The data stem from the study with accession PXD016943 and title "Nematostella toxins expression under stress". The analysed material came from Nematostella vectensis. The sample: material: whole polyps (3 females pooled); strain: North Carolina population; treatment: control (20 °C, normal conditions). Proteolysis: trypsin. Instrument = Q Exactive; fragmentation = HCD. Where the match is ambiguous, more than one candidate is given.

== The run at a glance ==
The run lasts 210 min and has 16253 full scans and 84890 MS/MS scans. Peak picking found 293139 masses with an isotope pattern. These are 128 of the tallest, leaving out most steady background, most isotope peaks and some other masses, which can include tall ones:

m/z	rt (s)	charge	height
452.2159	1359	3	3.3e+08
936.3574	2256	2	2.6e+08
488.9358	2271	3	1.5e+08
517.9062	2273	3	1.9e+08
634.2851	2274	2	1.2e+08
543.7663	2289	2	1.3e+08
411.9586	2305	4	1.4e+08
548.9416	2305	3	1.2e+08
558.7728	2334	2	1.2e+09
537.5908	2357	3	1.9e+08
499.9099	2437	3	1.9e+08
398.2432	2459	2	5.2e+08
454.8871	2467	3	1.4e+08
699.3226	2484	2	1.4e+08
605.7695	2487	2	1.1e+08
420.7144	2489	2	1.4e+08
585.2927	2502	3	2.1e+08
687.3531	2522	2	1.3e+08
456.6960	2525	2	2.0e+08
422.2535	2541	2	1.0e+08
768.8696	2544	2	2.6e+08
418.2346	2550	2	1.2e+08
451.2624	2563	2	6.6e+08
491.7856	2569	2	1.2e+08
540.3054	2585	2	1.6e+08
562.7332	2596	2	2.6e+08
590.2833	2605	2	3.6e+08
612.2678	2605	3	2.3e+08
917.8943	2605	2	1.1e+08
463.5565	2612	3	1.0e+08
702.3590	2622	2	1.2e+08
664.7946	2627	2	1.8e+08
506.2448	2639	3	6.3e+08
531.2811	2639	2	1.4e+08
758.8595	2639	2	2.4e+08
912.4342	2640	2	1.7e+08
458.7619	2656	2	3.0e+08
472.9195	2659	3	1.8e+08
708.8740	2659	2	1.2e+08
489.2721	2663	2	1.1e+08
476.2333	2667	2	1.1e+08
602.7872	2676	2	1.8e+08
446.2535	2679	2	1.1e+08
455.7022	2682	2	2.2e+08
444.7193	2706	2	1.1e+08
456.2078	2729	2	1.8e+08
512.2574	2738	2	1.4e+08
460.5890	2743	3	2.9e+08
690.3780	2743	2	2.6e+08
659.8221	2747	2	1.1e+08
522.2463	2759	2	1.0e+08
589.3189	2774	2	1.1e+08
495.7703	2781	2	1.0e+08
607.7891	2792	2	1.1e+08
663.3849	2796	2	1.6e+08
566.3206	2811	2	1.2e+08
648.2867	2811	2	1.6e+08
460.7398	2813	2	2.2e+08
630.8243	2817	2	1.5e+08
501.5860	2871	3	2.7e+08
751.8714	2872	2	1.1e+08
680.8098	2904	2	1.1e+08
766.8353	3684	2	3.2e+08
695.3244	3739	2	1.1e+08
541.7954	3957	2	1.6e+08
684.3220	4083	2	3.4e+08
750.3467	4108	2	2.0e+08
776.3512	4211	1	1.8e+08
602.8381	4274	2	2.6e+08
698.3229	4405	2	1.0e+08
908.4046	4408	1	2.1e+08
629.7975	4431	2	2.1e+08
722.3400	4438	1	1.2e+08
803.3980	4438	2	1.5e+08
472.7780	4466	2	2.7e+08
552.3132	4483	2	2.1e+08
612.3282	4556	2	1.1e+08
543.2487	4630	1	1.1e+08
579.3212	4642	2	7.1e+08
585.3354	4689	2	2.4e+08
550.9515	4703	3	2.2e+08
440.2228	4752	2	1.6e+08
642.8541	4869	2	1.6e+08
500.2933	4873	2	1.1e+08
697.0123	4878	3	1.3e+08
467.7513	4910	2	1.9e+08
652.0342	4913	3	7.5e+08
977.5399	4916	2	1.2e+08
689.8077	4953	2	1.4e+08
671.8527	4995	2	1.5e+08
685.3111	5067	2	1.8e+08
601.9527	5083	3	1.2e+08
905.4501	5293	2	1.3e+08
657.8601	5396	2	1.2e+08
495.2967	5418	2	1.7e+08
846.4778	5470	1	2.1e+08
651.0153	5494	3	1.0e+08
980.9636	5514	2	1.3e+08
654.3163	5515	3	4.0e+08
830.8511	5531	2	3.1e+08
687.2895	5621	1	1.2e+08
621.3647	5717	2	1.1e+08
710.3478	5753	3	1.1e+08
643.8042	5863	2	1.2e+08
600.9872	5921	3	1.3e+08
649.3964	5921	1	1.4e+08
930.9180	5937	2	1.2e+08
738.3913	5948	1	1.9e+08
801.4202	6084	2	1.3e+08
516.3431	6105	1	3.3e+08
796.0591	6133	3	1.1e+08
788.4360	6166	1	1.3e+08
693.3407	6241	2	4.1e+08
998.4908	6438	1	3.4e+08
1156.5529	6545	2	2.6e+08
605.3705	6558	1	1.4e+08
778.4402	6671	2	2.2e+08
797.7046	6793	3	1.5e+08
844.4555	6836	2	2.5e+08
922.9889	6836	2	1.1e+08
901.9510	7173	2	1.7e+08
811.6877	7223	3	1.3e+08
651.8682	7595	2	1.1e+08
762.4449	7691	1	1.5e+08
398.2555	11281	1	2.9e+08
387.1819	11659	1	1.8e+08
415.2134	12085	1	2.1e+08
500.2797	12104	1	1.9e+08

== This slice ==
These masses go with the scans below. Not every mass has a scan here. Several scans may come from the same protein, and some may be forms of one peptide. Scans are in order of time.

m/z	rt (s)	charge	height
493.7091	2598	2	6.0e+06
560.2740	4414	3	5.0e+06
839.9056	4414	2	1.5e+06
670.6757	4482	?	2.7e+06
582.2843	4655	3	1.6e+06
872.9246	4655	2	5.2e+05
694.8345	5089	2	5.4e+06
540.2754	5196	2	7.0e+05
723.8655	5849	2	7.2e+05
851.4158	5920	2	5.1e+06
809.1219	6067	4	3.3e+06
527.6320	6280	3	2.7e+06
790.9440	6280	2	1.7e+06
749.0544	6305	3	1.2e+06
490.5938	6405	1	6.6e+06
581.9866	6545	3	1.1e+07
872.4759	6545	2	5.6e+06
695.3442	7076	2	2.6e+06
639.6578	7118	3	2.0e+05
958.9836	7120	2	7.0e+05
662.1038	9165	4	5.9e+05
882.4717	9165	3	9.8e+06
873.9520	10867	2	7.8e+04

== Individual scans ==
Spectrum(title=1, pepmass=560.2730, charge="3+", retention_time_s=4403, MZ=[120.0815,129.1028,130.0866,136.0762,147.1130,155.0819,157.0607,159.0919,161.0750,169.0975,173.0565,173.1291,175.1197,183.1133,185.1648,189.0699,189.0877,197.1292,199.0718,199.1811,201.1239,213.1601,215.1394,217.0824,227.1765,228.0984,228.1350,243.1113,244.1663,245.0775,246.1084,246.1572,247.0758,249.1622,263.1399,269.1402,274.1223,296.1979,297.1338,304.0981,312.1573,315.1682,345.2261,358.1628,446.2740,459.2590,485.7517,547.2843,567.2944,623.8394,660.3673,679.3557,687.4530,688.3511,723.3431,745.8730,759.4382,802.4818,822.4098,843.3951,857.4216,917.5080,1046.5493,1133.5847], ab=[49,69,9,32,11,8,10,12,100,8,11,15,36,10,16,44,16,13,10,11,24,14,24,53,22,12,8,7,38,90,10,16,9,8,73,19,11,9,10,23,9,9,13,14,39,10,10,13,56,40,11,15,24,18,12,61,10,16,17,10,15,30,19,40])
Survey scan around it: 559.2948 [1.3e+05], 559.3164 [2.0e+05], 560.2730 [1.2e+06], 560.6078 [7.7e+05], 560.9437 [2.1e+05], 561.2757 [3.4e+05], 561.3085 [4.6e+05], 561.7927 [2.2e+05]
Assignments: 175.1197 y1 +R | 246.1572 y2 +A | 345.2261 y3 +V | 446.2740 y4 +T | 687.4530 y6 +KL | 802.4818 y7 +D | 917.5080 y8 +D | 459.2590 y8++ | 1046.5493 y9 +E | 1133.5847 y10 +S | 567.2944 y10++ | 623.8394 y11++ +L | 745.8730 y13++ +DE | 189.0699 b2 +GM | 304.0981 b3 +D | 679.3557 y12-H2O++ | 161.0750 a2 | 173.1291 internal-LS-CO | 183.1133 internal-LS-H2O | 189.0877 internal-SE-CO | 197.1292 internal-LT-H2O | 199.0718 internal-SE-H2O | 201.1239 internal-LS | 215.1394 internal-LT | 217.0824 internal-SE | 245.0775 internal-DE | 247.0758 internal-MD | 358.1628 internal-DEL
Putative peptide: GMDELSEDDKLTVAR (prob. 99%)
Source protein: ATP synthase subunit beta (NEMVEDRAFT_v1g230667, A7SPP0)

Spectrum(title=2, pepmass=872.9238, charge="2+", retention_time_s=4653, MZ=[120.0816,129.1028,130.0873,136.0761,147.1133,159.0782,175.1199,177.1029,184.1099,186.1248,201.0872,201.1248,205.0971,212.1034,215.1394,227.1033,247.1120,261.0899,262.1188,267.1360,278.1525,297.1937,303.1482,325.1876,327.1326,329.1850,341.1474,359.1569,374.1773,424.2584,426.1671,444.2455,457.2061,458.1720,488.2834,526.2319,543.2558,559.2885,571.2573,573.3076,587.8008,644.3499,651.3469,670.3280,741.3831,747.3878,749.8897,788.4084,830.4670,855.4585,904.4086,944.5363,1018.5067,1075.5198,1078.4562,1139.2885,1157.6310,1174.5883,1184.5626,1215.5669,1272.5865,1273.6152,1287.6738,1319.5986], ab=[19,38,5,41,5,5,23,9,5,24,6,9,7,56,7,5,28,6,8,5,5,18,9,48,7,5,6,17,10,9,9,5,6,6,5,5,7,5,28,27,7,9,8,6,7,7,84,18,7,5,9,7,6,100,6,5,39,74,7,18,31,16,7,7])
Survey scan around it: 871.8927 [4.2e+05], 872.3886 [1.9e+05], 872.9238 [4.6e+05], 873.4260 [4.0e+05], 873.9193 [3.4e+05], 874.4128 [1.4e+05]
Assignments: 175.1199 y1 +R | 488.2834 y4 +EIA | 651.3469 y5 +Y | 788.4084 y6 +H | 1018.5067 y8 +TE | 1075.5198 y9 +G | 1174.5883 y10 +V | 587.8008 y10++ | 1287.6738 y11 +I | 749.8897 y13++ +PN | 458.1720 b4 | 571.2573 b5 +I | 670.3280 b6 +V | 741.3831 y13-NH3++ | 159.0782 internal-GT | 184.1099 internal-PN-CO | 212.1034 internal-PN | 325.1876 internal-PNI | 327.1326 internal-DPN | 424.2584 internal-PNIV | 543.2558 internal-HYEI | 136.0761 imm(Y)
Putative peptide: MDPNIVGTEHYEIAR (prob. 99%)
Source protein: ATP synthase subunit beta (NEMVEDRAFT_v1g230667, A7SPP0)

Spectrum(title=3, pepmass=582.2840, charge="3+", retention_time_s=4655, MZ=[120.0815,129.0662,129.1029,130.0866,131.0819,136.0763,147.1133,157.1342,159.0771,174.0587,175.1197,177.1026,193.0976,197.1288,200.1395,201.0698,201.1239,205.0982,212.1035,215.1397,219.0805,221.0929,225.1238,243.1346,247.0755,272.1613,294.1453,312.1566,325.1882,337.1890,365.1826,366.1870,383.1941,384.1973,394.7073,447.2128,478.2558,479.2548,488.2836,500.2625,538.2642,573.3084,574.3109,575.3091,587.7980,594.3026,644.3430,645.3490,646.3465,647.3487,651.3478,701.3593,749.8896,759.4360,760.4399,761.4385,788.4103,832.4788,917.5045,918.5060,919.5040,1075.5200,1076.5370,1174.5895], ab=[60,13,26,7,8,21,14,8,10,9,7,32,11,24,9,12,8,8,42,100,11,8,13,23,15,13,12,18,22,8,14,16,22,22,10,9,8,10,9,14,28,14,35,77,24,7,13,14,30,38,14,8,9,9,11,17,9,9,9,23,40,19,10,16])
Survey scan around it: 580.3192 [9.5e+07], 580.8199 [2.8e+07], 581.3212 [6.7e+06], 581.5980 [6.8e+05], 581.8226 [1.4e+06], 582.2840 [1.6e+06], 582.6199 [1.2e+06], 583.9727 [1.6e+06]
Same neutral mass as scan 2, in a different charge state and at about the same time. The peaks in common include that scan's y1, y4, y5, y6, y9, y10, y10++ and y13++.
Assignments: 175.1197 y1 +R | 488.2836 y4 +EIA | 651.3478 y5 +Y | 788.4103 y6 +H | 394.7073 y6++ | 1075.5200 y9 +GTE | 538.2642 y9++ | 1174.5895 y10 +V | 587.7980 y10++ | 644.3430 y11++ +I | 701.3593 y12++ +N | 749.8896 y13++ +P | 500.2625 y13+++ | 247.0755 b2 +MD | 219.0805 a2 | 136.0763 imm(Y)
Putative peptide: MDPNIVGTEHYEIAR (prob. 99%)
Source protein: ATP synthase subunit beta (NEMVEDRAFT_v1g230667, A7SPP0)

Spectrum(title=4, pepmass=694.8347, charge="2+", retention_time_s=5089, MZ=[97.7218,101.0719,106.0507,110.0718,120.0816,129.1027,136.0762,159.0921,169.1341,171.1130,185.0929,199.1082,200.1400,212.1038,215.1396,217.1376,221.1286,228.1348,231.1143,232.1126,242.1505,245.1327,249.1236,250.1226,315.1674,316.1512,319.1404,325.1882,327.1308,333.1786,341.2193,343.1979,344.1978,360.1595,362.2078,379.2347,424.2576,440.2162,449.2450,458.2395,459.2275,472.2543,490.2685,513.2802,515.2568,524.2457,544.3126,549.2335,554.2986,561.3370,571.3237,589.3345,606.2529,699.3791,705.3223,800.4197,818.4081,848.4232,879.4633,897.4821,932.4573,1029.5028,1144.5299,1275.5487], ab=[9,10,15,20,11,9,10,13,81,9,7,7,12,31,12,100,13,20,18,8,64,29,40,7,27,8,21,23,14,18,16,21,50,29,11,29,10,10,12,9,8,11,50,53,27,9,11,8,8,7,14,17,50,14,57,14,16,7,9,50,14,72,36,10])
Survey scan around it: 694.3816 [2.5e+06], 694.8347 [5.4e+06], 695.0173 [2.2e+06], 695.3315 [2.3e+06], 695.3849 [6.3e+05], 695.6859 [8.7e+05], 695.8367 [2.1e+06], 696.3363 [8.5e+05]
Assignments: 319.1404 y2 +HY | 549.2335 y4 +TE | 606.2529 y5 +G | 705.3223 y6 +V | 818.4081 y7 +I | 932.4573 y8 +N | 1029.5028 y9 +P | 515.2568 y9++ | 1144.5299 y10 +D | 245.1327 b2 +IM | 360.1595 b3 +D | 217.1376 a2 | 325.1882 internal-PNI | 327.1308 internal-DPN | 424.2576 internal-PNIV | 440.2162 internal-DPNI | 110.0718 imm(H) | 136.0762 imm(Y)
Putative peptide: IMDPNIVGTEHY (prob. 99%)
Source protein: ATP synthase subunit beta (NEMVEDRAFT_v1g230667, A7SPP0)

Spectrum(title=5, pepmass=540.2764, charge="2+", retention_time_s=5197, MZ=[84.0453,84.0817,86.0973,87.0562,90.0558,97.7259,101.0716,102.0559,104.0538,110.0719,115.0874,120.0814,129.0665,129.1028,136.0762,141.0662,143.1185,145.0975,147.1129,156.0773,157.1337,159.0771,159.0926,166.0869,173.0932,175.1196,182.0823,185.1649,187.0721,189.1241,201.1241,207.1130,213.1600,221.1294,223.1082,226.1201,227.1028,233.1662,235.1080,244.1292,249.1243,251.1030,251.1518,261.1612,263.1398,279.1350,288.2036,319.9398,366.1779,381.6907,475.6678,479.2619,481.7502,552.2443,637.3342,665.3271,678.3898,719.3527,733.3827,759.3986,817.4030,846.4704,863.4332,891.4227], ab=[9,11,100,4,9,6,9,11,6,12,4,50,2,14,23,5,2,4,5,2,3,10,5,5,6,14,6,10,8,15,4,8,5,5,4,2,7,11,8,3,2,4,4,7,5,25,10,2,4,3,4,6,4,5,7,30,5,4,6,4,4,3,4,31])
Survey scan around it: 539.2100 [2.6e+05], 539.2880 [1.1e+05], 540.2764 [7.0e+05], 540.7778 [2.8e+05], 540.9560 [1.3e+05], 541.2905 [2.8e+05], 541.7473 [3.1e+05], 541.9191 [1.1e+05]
Assignments: 90.0558 y1 +A | 189.1241 y2 +V | 187.0721 b2 +GE | 552.2443 b5 +LDH | 665.3271 b6 +L | 381.6907 b7++ +P | 891.4227 b8 +E | 159.0771 a2 | 637.3342 a6 | 863.4332 a8 | 366.1779 internal-LDH | 479.2619 internal-LDHL | 84.0453 imm(E-H2O) | 86.0973 imm(L/I) | 102.0559 imm(E) | 110.0719 imm(H)
Putative peptide: GELDHLPEVA (prob. 99%)
Source protein: ATP synthase subunit beta (NEMVEDRAFT_v1g230667, A7SPP0)

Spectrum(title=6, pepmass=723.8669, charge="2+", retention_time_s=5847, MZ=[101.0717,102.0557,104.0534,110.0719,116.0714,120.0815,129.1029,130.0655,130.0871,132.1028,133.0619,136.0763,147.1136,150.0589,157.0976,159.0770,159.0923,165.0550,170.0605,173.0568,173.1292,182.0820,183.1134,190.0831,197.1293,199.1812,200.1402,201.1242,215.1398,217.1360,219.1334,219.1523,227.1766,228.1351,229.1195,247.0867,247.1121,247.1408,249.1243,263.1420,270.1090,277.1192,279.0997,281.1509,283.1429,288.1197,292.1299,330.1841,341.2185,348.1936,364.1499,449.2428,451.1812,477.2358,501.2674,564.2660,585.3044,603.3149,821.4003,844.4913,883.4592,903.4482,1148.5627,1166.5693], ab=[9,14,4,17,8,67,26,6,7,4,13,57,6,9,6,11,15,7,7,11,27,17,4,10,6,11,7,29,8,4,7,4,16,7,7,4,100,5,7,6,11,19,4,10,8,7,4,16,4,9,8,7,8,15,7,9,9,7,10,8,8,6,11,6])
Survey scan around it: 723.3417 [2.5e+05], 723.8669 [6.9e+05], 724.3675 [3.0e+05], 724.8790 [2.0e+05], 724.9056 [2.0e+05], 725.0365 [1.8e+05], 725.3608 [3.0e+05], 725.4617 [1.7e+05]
Assignments: 182.0820 y1 +Y | 281.1509 y2 +V | 883.4592 y7 | 159.0770 b2 +AS | 288.1197 b3 +E | 451.1812 b4 +Y | 564.2660 b5 +I | 821.4003 b7 +KE | 1166.5693 b10 +PFT | 263.1420 y2-H2O | 270.1090 b3-H2O | 1148.5627 b10-H2O | 330.1841 internal-FTV-H2O | 348.1936 internal-FTV | 102.0557 imm(E) | 120.0815 imm(F) | 136.0763 imm(Y)
Putative peptide: ASEYIKEPFTVY (prob. 99%)
Source protein: PX domain-containing protein (NEMVEDRAFT_v1g246794, A7SQP0)

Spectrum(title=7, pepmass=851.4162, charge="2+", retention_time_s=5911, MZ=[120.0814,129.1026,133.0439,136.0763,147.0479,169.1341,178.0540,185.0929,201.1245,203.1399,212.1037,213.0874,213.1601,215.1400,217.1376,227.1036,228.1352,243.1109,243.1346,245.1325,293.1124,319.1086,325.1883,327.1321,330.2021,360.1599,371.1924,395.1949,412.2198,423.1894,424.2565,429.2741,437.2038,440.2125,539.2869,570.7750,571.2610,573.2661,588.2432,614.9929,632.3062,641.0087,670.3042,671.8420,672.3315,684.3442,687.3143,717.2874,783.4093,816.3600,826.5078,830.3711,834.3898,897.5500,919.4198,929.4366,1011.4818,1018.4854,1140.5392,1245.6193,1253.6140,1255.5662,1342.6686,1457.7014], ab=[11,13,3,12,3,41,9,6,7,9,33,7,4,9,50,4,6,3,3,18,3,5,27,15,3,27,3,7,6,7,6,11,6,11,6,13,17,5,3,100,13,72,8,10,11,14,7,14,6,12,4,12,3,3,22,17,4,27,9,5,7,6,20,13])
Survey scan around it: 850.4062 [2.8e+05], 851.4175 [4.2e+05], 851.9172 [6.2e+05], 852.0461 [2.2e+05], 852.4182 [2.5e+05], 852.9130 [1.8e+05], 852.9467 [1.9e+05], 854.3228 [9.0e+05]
Compared with scan 4, this peptide measures about 313.16 Da heavier. The peaks in common include scan 4's b2 and b3. Shifted by that mass: scan 4's y2 to 632.3062 (y5 here), y5 to 919.4198 (y8 here), y6 to 1018.4854 (y9 here), y8 to 1245.6193 (y11 here), y9 to 1342.6686 (y12 here).
Assignments: 203.1399 y2 +IA | 632.3062 y5 +HYE | 919.4198 y8 +GTE | 1018.4854 y9 +V | 1245.6193 y11 +NI | 1342.6686 y12 +P | 671.8420 y12++ | 1457.7014 y13 +D | 245.1325 b2 +IM | 360.1599 b3 +D | 571.2610 b5 +PN | 684.3442 b6 +I | 783.4093 b7 +V | 217.1376 a2 | 325.1883 internal-PNI | 327.1321 internal-DPN | 424.2565 internal-PNIV | 440.2125 internal-DPNI | 136.0763 imm(Y)
Putative peptide: IMDPNIVGTEHYEIA (prob. 99%)
Source protein: ATP synthase subunit beta (NEMVEDRAFT_v1g230667, A7SPP0)

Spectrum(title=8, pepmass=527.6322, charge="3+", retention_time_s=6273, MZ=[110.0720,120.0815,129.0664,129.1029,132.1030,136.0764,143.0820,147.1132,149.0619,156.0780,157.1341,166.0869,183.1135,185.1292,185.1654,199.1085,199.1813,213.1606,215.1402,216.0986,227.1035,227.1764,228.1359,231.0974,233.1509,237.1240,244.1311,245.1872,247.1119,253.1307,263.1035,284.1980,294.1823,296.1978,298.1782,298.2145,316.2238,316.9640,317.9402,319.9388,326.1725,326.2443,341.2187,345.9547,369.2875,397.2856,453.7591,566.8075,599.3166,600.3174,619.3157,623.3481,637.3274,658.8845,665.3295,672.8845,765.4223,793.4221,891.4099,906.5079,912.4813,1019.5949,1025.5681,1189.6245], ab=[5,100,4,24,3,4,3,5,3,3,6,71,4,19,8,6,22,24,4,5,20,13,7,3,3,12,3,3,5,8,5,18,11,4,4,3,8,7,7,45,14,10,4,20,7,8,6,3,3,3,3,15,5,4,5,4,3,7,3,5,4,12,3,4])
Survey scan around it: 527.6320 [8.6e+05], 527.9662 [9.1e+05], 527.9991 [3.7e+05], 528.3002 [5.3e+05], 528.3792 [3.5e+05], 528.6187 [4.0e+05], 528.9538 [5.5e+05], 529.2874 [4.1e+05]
Assignments: 166.0869 y1 +F | 237.1240 y2 +A | 227.1764 b2 +IL | 906.5079 b8 | 453.7591 b8++ | 1019.5949 b9 +L | 623.3481 b11++ +PE | 672.8845 b12++ +V | 199.1813 a2 | 326.1725 internal-PEV | 110.0720 imm(H) | 120.0815 imm(F)
Putative peptide: ILKGELDHLPEVAF (prob. 80%)
Source protein: ATP synthase subunit beta (NEMVEDRAFT_v1g230667, A7SPP0), if the peptide is right

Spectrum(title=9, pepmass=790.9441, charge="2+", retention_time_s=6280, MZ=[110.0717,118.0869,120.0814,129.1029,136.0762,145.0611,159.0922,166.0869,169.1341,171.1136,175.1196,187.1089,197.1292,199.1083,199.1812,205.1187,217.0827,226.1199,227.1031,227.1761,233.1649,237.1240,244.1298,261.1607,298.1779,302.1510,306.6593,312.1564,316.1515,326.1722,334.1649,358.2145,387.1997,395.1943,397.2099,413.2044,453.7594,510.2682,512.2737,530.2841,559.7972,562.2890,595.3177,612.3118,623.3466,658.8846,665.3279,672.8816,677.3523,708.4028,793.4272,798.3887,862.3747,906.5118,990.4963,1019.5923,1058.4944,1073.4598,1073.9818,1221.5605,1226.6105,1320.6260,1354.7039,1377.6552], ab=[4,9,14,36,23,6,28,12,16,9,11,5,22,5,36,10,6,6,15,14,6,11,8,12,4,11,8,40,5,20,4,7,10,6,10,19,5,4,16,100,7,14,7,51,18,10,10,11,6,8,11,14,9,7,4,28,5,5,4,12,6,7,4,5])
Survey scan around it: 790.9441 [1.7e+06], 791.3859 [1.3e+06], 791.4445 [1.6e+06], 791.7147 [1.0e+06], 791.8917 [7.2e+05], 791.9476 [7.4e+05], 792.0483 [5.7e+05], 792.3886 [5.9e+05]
Assignments: 166.0869 y1 +F | 237.1240 y2 +A | 562.2890 y5 +PEV | 1226.6105 y11 | 1354.7039 y12 +K | 227.1761 b2 +IL | 906.5118 b8 | 453.7594 b8++ | 1019.5923 b9 +L | 623.3466 b11++ +PE | 672.8816 b12++ +V | 708.4028 b13++ +A | 199.1812 a2 | 326.1722 internal-PEV | 397.2099 internal-PEVA | 110.0717 imm(H) | 120.0814 imm(F)
Putative peptide: ILKGELDHLPEVAF (prob. 99%)
Source protein: ATP synthase subunit beta (NEMVEDRAFT_v1g230667, A7SPP0)

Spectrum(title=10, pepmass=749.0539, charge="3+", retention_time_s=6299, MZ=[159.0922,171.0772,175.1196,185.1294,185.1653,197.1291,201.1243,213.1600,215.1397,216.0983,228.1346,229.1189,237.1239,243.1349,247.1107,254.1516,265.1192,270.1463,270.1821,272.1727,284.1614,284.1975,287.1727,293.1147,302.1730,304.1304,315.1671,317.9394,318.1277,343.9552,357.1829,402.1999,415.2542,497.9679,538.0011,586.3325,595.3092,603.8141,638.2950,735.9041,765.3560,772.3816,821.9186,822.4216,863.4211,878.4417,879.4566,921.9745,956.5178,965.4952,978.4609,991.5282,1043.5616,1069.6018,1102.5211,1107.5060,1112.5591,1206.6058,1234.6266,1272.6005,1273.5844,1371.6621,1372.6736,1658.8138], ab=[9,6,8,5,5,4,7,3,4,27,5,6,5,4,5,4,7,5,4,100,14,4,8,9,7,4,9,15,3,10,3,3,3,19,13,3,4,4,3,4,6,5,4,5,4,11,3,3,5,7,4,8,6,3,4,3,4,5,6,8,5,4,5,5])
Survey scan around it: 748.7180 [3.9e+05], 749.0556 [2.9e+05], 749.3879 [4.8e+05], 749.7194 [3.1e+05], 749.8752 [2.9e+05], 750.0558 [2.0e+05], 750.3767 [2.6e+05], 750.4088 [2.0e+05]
Assignments: -
Putative peptide: unidentified

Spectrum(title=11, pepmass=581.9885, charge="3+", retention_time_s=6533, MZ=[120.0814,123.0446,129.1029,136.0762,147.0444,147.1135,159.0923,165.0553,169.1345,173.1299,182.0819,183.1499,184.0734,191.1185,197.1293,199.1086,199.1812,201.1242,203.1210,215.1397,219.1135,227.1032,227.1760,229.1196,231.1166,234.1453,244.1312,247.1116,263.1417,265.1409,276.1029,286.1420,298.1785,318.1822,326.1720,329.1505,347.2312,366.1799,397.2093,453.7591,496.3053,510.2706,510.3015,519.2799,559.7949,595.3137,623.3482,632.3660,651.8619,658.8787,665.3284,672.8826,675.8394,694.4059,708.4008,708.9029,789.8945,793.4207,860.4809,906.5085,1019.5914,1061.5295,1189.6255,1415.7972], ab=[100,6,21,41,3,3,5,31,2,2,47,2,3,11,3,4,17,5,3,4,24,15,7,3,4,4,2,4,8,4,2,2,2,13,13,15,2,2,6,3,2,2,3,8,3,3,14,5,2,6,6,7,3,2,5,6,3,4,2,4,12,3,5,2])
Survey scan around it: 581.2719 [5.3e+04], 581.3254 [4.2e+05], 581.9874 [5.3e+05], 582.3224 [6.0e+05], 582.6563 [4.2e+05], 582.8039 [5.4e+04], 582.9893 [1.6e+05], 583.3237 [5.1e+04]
Relative to scan 9, this peptide measures about 163.07 Da heavier. The peaks in common include scan 9's b2, b8, b8++, b9, b11++, b12++ and b13++. Moved by the same mass: that scan's y1 to 329.1505 (y2 here).
Assignments: 182.0819 y1 +Y | 329.1505 y2 +F | 227.1760 b2 +IL | 906.5085 b8 | 453.7591 b8++ | 1019.5914 b9 +L | 510.3015 b9++ | 623.3482 b11++ +PE | 672.8826 b12++ +V | 1415.7972 b13 +A | 708.4008 b13++ | 169.1345 b3-H2O++ | 199.1812 a2 | 191.1185 internal-AF-CO | 199.1086 internal-PE-CO | 201.1242 internal-LD-CO | 219.1135 internal-AF | 227.1032 internal-PE | 229.1196 internal-LD | 318.1822 internal-VAF | 326.1720 internal-PEV | 366.1799 internal-LDH | 397.2093 internal-PEVA | 120.0814 imm(F) | 136.0762 imm(Y) | 708.9029 b13++ 13C
Putative peptide: ILKGELDHLPEVAFY (prob. 99%)
Source protein: ATP synthase subunit beta (NEMVEDRAFT_v1g230667, A7SPP0)

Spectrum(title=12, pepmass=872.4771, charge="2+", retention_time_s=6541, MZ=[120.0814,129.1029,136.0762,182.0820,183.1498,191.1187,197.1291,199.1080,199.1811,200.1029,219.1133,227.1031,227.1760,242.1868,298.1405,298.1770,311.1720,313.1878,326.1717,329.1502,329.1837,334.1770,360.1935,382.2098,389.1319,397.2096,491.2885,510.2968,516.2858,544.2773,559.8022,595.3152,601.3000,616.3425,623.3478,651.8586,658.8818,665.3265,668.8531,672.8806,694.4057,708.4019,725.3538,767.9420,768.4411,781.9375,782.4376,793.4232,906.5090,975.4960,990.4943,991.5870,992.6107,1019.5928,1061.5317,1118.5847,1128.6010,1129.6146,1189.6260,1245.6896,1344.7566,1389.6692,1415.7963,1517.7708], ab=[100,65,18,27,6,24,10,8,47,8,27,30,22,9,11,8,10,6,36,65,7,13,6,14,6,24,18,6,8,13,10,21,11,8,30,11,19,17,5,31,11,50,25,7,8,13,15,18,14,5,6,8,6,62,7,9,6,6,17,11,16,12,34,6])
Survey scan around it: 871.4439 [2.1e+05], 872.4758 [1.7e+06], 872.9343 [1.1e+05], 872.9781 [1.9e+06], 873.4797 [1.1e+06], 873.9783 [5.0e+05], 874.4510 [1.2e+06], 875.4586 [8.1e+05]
Same neutral mass as scan 11, in a different charge state and at about the same time. Shared peaks include scan 11's b9, b9++, b11++, b12++, b13, b13++, y1 and y2.
Assignments: 182.0820 y1 +Y | 329.1502 y2 +F | 725.3538 y6 | 975.4960 y8 +HL | 1389.6692 y12 | 1517.7708 y13 +K | 227.1760 b2 +IL | 906.5090 b8 | 1019.5928 b9 +L | 510.2968 b9++ | 1245.6896 b11 +PE | 623.3478 b11++ | 1344.7566 b12 +V | 672.8806 b12++ | 1415.7963 b13 +A | 708.4019 b13++ | 781.9375 b14++ +F | 199.1811 a2 | 191.1187 internal-AF-CO | 199.1080 internal-PE-CO | 219.1133 internal-AF | 227.1031 internal-PE | 242.1868 internal-LK | 326.1717 internal-PEV | 397.2096 internal-PEVA | 544.2773 internal-PEVAF | 120.0814 imm(F) | 136.0762 imm(Y) | 782.4376 b14++ 13C
Putative peptide: ILKGELDHLPEVAFY (prob. 99%)
Source protein: ATP synthase subunit beta (NEMVEDRAFT_v1g230667, A7SPP0)

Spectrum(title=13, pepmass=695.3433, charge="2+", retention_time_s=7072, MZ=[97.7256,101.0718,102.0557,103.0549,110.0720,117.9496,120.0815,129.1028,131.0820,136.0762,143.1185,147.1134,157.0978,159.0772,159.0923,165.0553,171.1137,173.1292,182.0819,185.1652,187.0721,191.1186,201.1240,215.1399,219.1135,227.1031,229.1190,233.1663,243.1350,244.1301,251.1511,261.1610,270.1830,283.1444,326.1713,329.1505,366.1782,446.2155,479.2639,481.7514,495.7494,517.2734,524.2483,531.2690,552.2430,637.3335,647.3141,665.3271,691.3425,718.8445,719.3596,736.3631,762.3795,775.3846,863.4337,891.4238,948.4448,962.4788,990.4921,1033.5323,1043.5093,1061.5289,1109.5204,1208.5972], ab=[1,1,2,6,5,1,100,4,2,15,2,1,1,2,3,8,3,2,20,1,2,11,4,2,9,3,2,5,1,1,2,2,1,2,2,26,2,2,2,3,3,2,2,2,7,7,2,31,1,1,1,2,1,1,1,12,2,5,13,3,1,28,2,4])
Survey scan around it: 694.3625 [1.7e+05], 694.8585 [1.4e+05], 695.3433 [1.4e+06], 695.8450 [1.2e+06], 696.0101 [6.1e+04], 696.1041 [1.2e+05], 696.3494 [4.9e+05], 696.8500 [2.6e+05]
Compared with scan 5, this peptide measures about 310.13 Da heavier. Recurring here: that scan's b2, b5, b6 and b8.
Assignments: 182.0819 y1 +Y | 329.1505 y2 +F | 187.0721 b2 +GE | 552.2430 b5 +LDH | 665.3271 b6 +L | 762.3795 b7 +P | 891.4238 b8 +E | 446.2155 b8++ | 990.4921 b9 +V | 495.7494 b9++ | 1061.5289 b10 +A | 531.2690 b10++ | 1208.5972 b11 +F | 647.3141 b6-H2O | 1043.5093 b10-H2O | 159.0772 a2 | 524.2483 a5 | 637.3335 a6 | 863.4337 a8 | 1033.5323 a10 | 143.1185 internal-VA-CO | 171.1137 internal-VA | 191.1186 internal-AF-CO | 201.1240 internal-LD-CO | 215.1399 internal-EL-CO | 219.1135 internal-AF | 227.1031 internal-PE | 229.1190 internal-LD | 243.1350 internal-EL | 251.1511 internal-HL | 326.1713 internal-PEV | 366.1782 internal-LDH | 479.2639 internal-LDHL | 102.0557 imm(E) | 110.0720 imm(H) | 120.0815 imm(F) | 136.0762 imm(Y)
Putative peptide: GELDHLPEVAFY (prob. 99%)
Source protein: ATP synthase subunit beta (NEMVEDRAFT_v1g230667, A7SPP0)

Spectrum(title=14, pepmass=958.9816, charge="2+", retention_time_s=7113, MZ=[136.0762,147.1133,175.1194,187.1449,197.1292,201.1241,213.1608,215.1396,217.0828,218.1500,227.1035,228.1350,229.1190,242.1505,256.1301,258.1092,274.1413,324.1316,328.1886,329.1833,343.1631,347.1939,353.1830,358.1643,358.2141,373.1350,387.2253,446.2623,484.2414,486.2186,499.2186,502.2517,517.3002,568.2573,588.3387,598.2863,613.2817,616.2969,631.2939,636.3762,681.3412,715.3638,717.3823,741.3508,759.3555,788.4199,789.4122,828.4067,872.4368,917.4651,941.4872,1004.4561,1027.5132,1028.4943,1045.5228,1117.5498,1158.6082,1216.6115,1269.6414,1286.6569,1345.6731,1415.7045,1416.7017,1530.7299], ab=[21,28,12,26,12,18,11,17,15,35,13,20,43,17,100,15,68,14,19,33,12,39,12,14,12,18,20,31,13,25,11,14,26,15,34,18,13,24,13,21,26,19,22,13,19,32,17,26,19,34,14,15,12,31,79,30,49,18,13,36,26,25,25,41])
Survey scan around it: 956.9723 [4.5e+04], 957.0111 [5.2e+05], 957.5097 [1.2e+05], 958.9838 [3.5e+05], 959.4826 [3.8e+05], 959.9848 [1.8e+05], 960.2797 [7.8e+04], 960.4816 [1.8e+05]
Assignments: 147.1133 y1 +K | 218.1500 y2 +A | 347.1939 y3 +E | 446.2623 y4 +V | 517.3002 y5 +A | 588.3387 y6 +A | 717.3823 y7 +E | 788.4199 y8 +A | 917.4651 y9 +E | 1045.5228 y10 +Q | 1158.6082 y11 +I | 1286.6569 y12 +Q | 1415.7045 y13 +E | 1530.7299 y14 +D | 274.1413 b3 +SSV | 387.2253 b4 +L | 502.2517 b5 +D | 631.2939 b6 +E | 759.3555 b7 +Q | 872.4368 b8 +I | 201.1241 y2-NH3 | 329.1833 y3-H2O | 1027.5132 y10-H2O | 1028.4943 y10-NH3 | 1269.6414 y12-NH3 | 256.1301 b3-H2O | 484.2414 b5-H2O | 613.2817 b6-H2O | 741.3508 b7-H2O | 213.1608 internal-VL | 229.1190 internal-LD | 242.1505 internal-QI | 258.1092 internal-EQ | 328.1886 internal-VLD | 343.1631 internal-AEAA | 358.1643 internal-LDE | 373.1350 internal-DEQ | 486.2186 internal-LDEQ | 1416.7017 y13 13C
Putative peptide: SSVLDEQIQEAEAAVEAK (prob. 99%)
Source protein: PX domain-containing protein (NEMVEDRAFT_v1g246794, A7SQP0)

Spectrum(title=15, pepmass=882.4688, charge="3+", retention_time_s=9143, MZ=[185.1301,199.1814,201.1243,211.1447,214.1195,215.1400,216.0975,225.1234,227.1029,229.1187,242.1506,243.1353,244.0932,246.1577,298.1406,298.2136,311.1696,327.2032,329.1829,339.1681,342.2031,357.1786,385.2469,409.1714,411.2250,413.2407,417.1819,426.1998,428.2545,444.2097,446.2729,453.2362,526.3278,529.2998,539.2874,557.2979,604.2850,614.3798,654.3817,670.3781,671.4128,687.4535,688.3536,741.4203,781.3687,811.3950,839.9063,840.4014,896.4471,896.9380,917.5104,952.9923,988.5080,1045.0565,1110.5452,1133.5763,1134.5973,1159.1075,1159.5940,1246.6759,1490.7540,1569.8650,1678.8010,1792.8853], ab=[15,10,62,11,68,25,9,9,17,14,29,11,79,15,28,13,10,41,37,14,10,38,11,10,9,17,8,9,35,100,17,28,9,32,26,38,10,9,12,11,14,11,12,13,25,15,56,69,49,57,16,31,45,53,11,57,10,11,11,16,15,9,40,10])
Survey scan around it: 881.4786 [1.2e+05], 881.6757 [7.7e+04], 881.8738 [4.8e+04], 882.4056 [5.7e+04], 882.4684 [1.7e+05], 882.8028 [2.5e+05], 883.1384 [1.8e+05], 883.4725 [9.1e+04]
Against scan 1, this peptide measures about 966.59 Da heavier. Shared peaks include scan 1's y2, y4, y6, y8 and y10.
Assignments: 246.1577 y2 +AR | 446.2729 y4 +TV | 687.4535 y6 +KL | 917.5104 y8 +DD | 1133.5763 y10 +SE | 1246.6759 y11 +L | 688.3536 y12++ +E | 1490.7540 y13 +D | 811.3950 y14++ +M | 1678.8010 y15 +G | 839.9063 y15++ | 896.4471 y16++ +L | 952.9923 y17++ +I | 988.5080 y18++ +A | 1045.0565 y19++ +I | 1159.1075 y21++ +DI | 201.1243 b2 +SL | 329.1829 b3 +Q | 444.2097 b4 +D | 557.2979 b5 +I | 670.3781 b6 +I | 741.4203 b7 +A | 311.1696 b3-H2O | 426.1998 b4-H2O | 539.2874 b5-H2O | 529.2998 a5 | 185.1301 internal-IA | 215.1400 internal-LT | 216.0975 internal-QD-CO | 225.1234 internal-EL-H2O | 229.1187 internal-DI | 242.1506 internal-LQ | 243.1353 internal-EL | 244.0932 internal-QD | 298.2136 internal-IIA | 342.2031 internal-DII | 357.1786 internal-LQD | 385.2469 internal-LTVA | 413.2407 internal-DIIA | 417.1819 internal-LGMD | 840.4014 y15++ 13C
Putative peptide: SLQDIIAILGMDELSEDDKLTVAR (prob. 99%)
Source protein: ATP synthase subunit beta (NEMVEDRAFT_v1g230667, A7SPP0)

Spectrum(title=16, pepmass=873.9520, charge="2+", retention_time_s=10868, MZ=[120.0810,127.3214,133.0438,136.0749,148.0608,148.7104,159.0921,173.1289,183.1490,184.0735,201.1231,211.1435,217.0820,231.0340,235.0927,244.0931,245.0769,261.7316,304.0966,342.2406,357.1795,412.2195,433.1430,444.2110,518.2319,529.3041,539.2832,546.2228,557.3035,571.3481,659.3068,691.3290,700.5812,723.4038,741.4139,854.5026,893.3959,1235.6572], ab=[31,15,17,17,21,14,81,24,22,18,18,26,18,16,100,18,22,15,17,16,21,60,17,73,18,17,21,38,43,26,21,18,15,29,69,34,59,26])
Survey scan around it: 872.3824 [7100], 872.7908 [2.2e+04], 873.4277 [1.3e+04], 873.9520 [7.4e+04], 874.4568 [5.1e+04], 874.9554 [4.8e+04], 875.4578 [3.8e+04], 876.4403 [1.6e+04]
Against scan 15, this peptide measures about 898.50 Da lighter. The peaks in common include that scan's b2, b4 and b7.
Assignments: 148.0608 y1 +E | 235.0927 y2 +S | 893.3959 y8 | 201.1231 b2 +SL | 444.2110 b4 +QD | 741.4139 b7 +IIA | 854.5026 b8 +I | 217.0820 y2-H2O | 539.2832 b5-H2O | 723.4038 b7-H2O | 173.1289 a2 | 244.0931 internal-QD | 245.0769 internal-DE | 304.0966 internal-GMD | 357.1795 internal-LQD | 433.1430 internal-GMDE
Putative peptide: SLQDIIAILGMDELSE (prob. 90%)
Source protein: ATP synthase subunit beta (NEMVEDRAFT_v1g230667, A7SPP0)

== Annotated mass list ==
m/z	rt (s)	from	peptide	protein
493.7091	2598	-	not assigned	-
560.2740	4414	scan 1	GMDELSEDDKLTVAR	ATP synthase subunit beta (A7SPP0)
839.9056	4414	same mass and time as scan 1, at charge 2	GMDELSEDDKLTVAR	ATP synthase subunit beta (A7SPP0)
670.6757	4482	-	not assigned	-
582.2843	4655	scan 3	MDPNIVGTEHYEIAR	ATP synthase subunit beta (A7SPP0)
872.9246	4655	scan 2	MDPNIVGTEHYEIAR	ATP synthase subunit beta (A7SPP0)
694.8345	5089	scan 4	IMDPNIVGTEHY	ATP synthase subunit beta (A7SPP0)
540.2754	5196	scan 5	GELDHLPEVA	ATP synthase subunit beta (A7SPP0)
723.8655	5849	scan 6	ASEYIKEPFTVY	PX domain-containing protein (A7SQP0)
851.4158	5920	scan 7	IMDPNIVGTEHYEIA	ATP synthase subunit beta (A7SPP0)
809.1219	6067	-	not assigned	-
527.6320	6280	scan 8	ILKGELDHLPEVAF (uncertain)	ATP synthase subunit beta (A7SPP0), if the peptide is right
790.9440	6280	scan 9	ILKGELDHLPEVAF	ATP synthase subunit beta (A7SPP0)
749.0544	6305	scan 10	not assigned	-
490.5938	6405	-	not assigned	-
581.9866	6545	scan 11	ILKGELDHLPEVAFY	ATP synthase subunit beta (A7SPP0)
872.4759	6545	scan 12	ILKGELDHLPEVAFY	ATP synthase subunit beta (A7SPP0)
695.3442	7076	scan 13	GELDHLPEVAFY	ATP synthase subunit beta (A7SPP0)
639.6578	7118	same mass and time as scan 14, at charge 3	SSVLDEQIQEAEAAVEAK	PX domain-containing protein (A7SQP0)
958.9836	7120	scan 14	SSVLDEQIQEAEAAVEAK	PX domain-containing protein (A7SQP0)
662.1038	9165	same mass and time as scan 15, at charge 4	SLQDIIAILGMDELSEDDKLTVAR	ATP synthase subunit beta (A7SPP0)
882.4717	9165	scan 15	SLQDIIAILGMDELSEDDKLTVAR	ATP synthase subunit beta (A7SPP0)
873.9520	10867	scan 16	SLQDIIAILGMDELSE	ATP synthase subunit beta (A7SPP0)

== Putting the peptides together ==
- Scans 1, 2, 3, 4, 5, 7, 9, 11, 12, 13, 15 and 16: 10 peptides of ATP synthase subunit beta (NEMVEDRAFT_v1g230667, A7SPP0). These scans cover residues 295-310, 321-344 and 382-396 of its 416 residues. Scan 8 may belong here too.
- Scans 6 and 14: 2 peptides of PX domain-containing protein (NEMVEDRAFT_v1g246794, A7SQP0). These scans cover residues 36-47 and 353-370 of its 428 residues.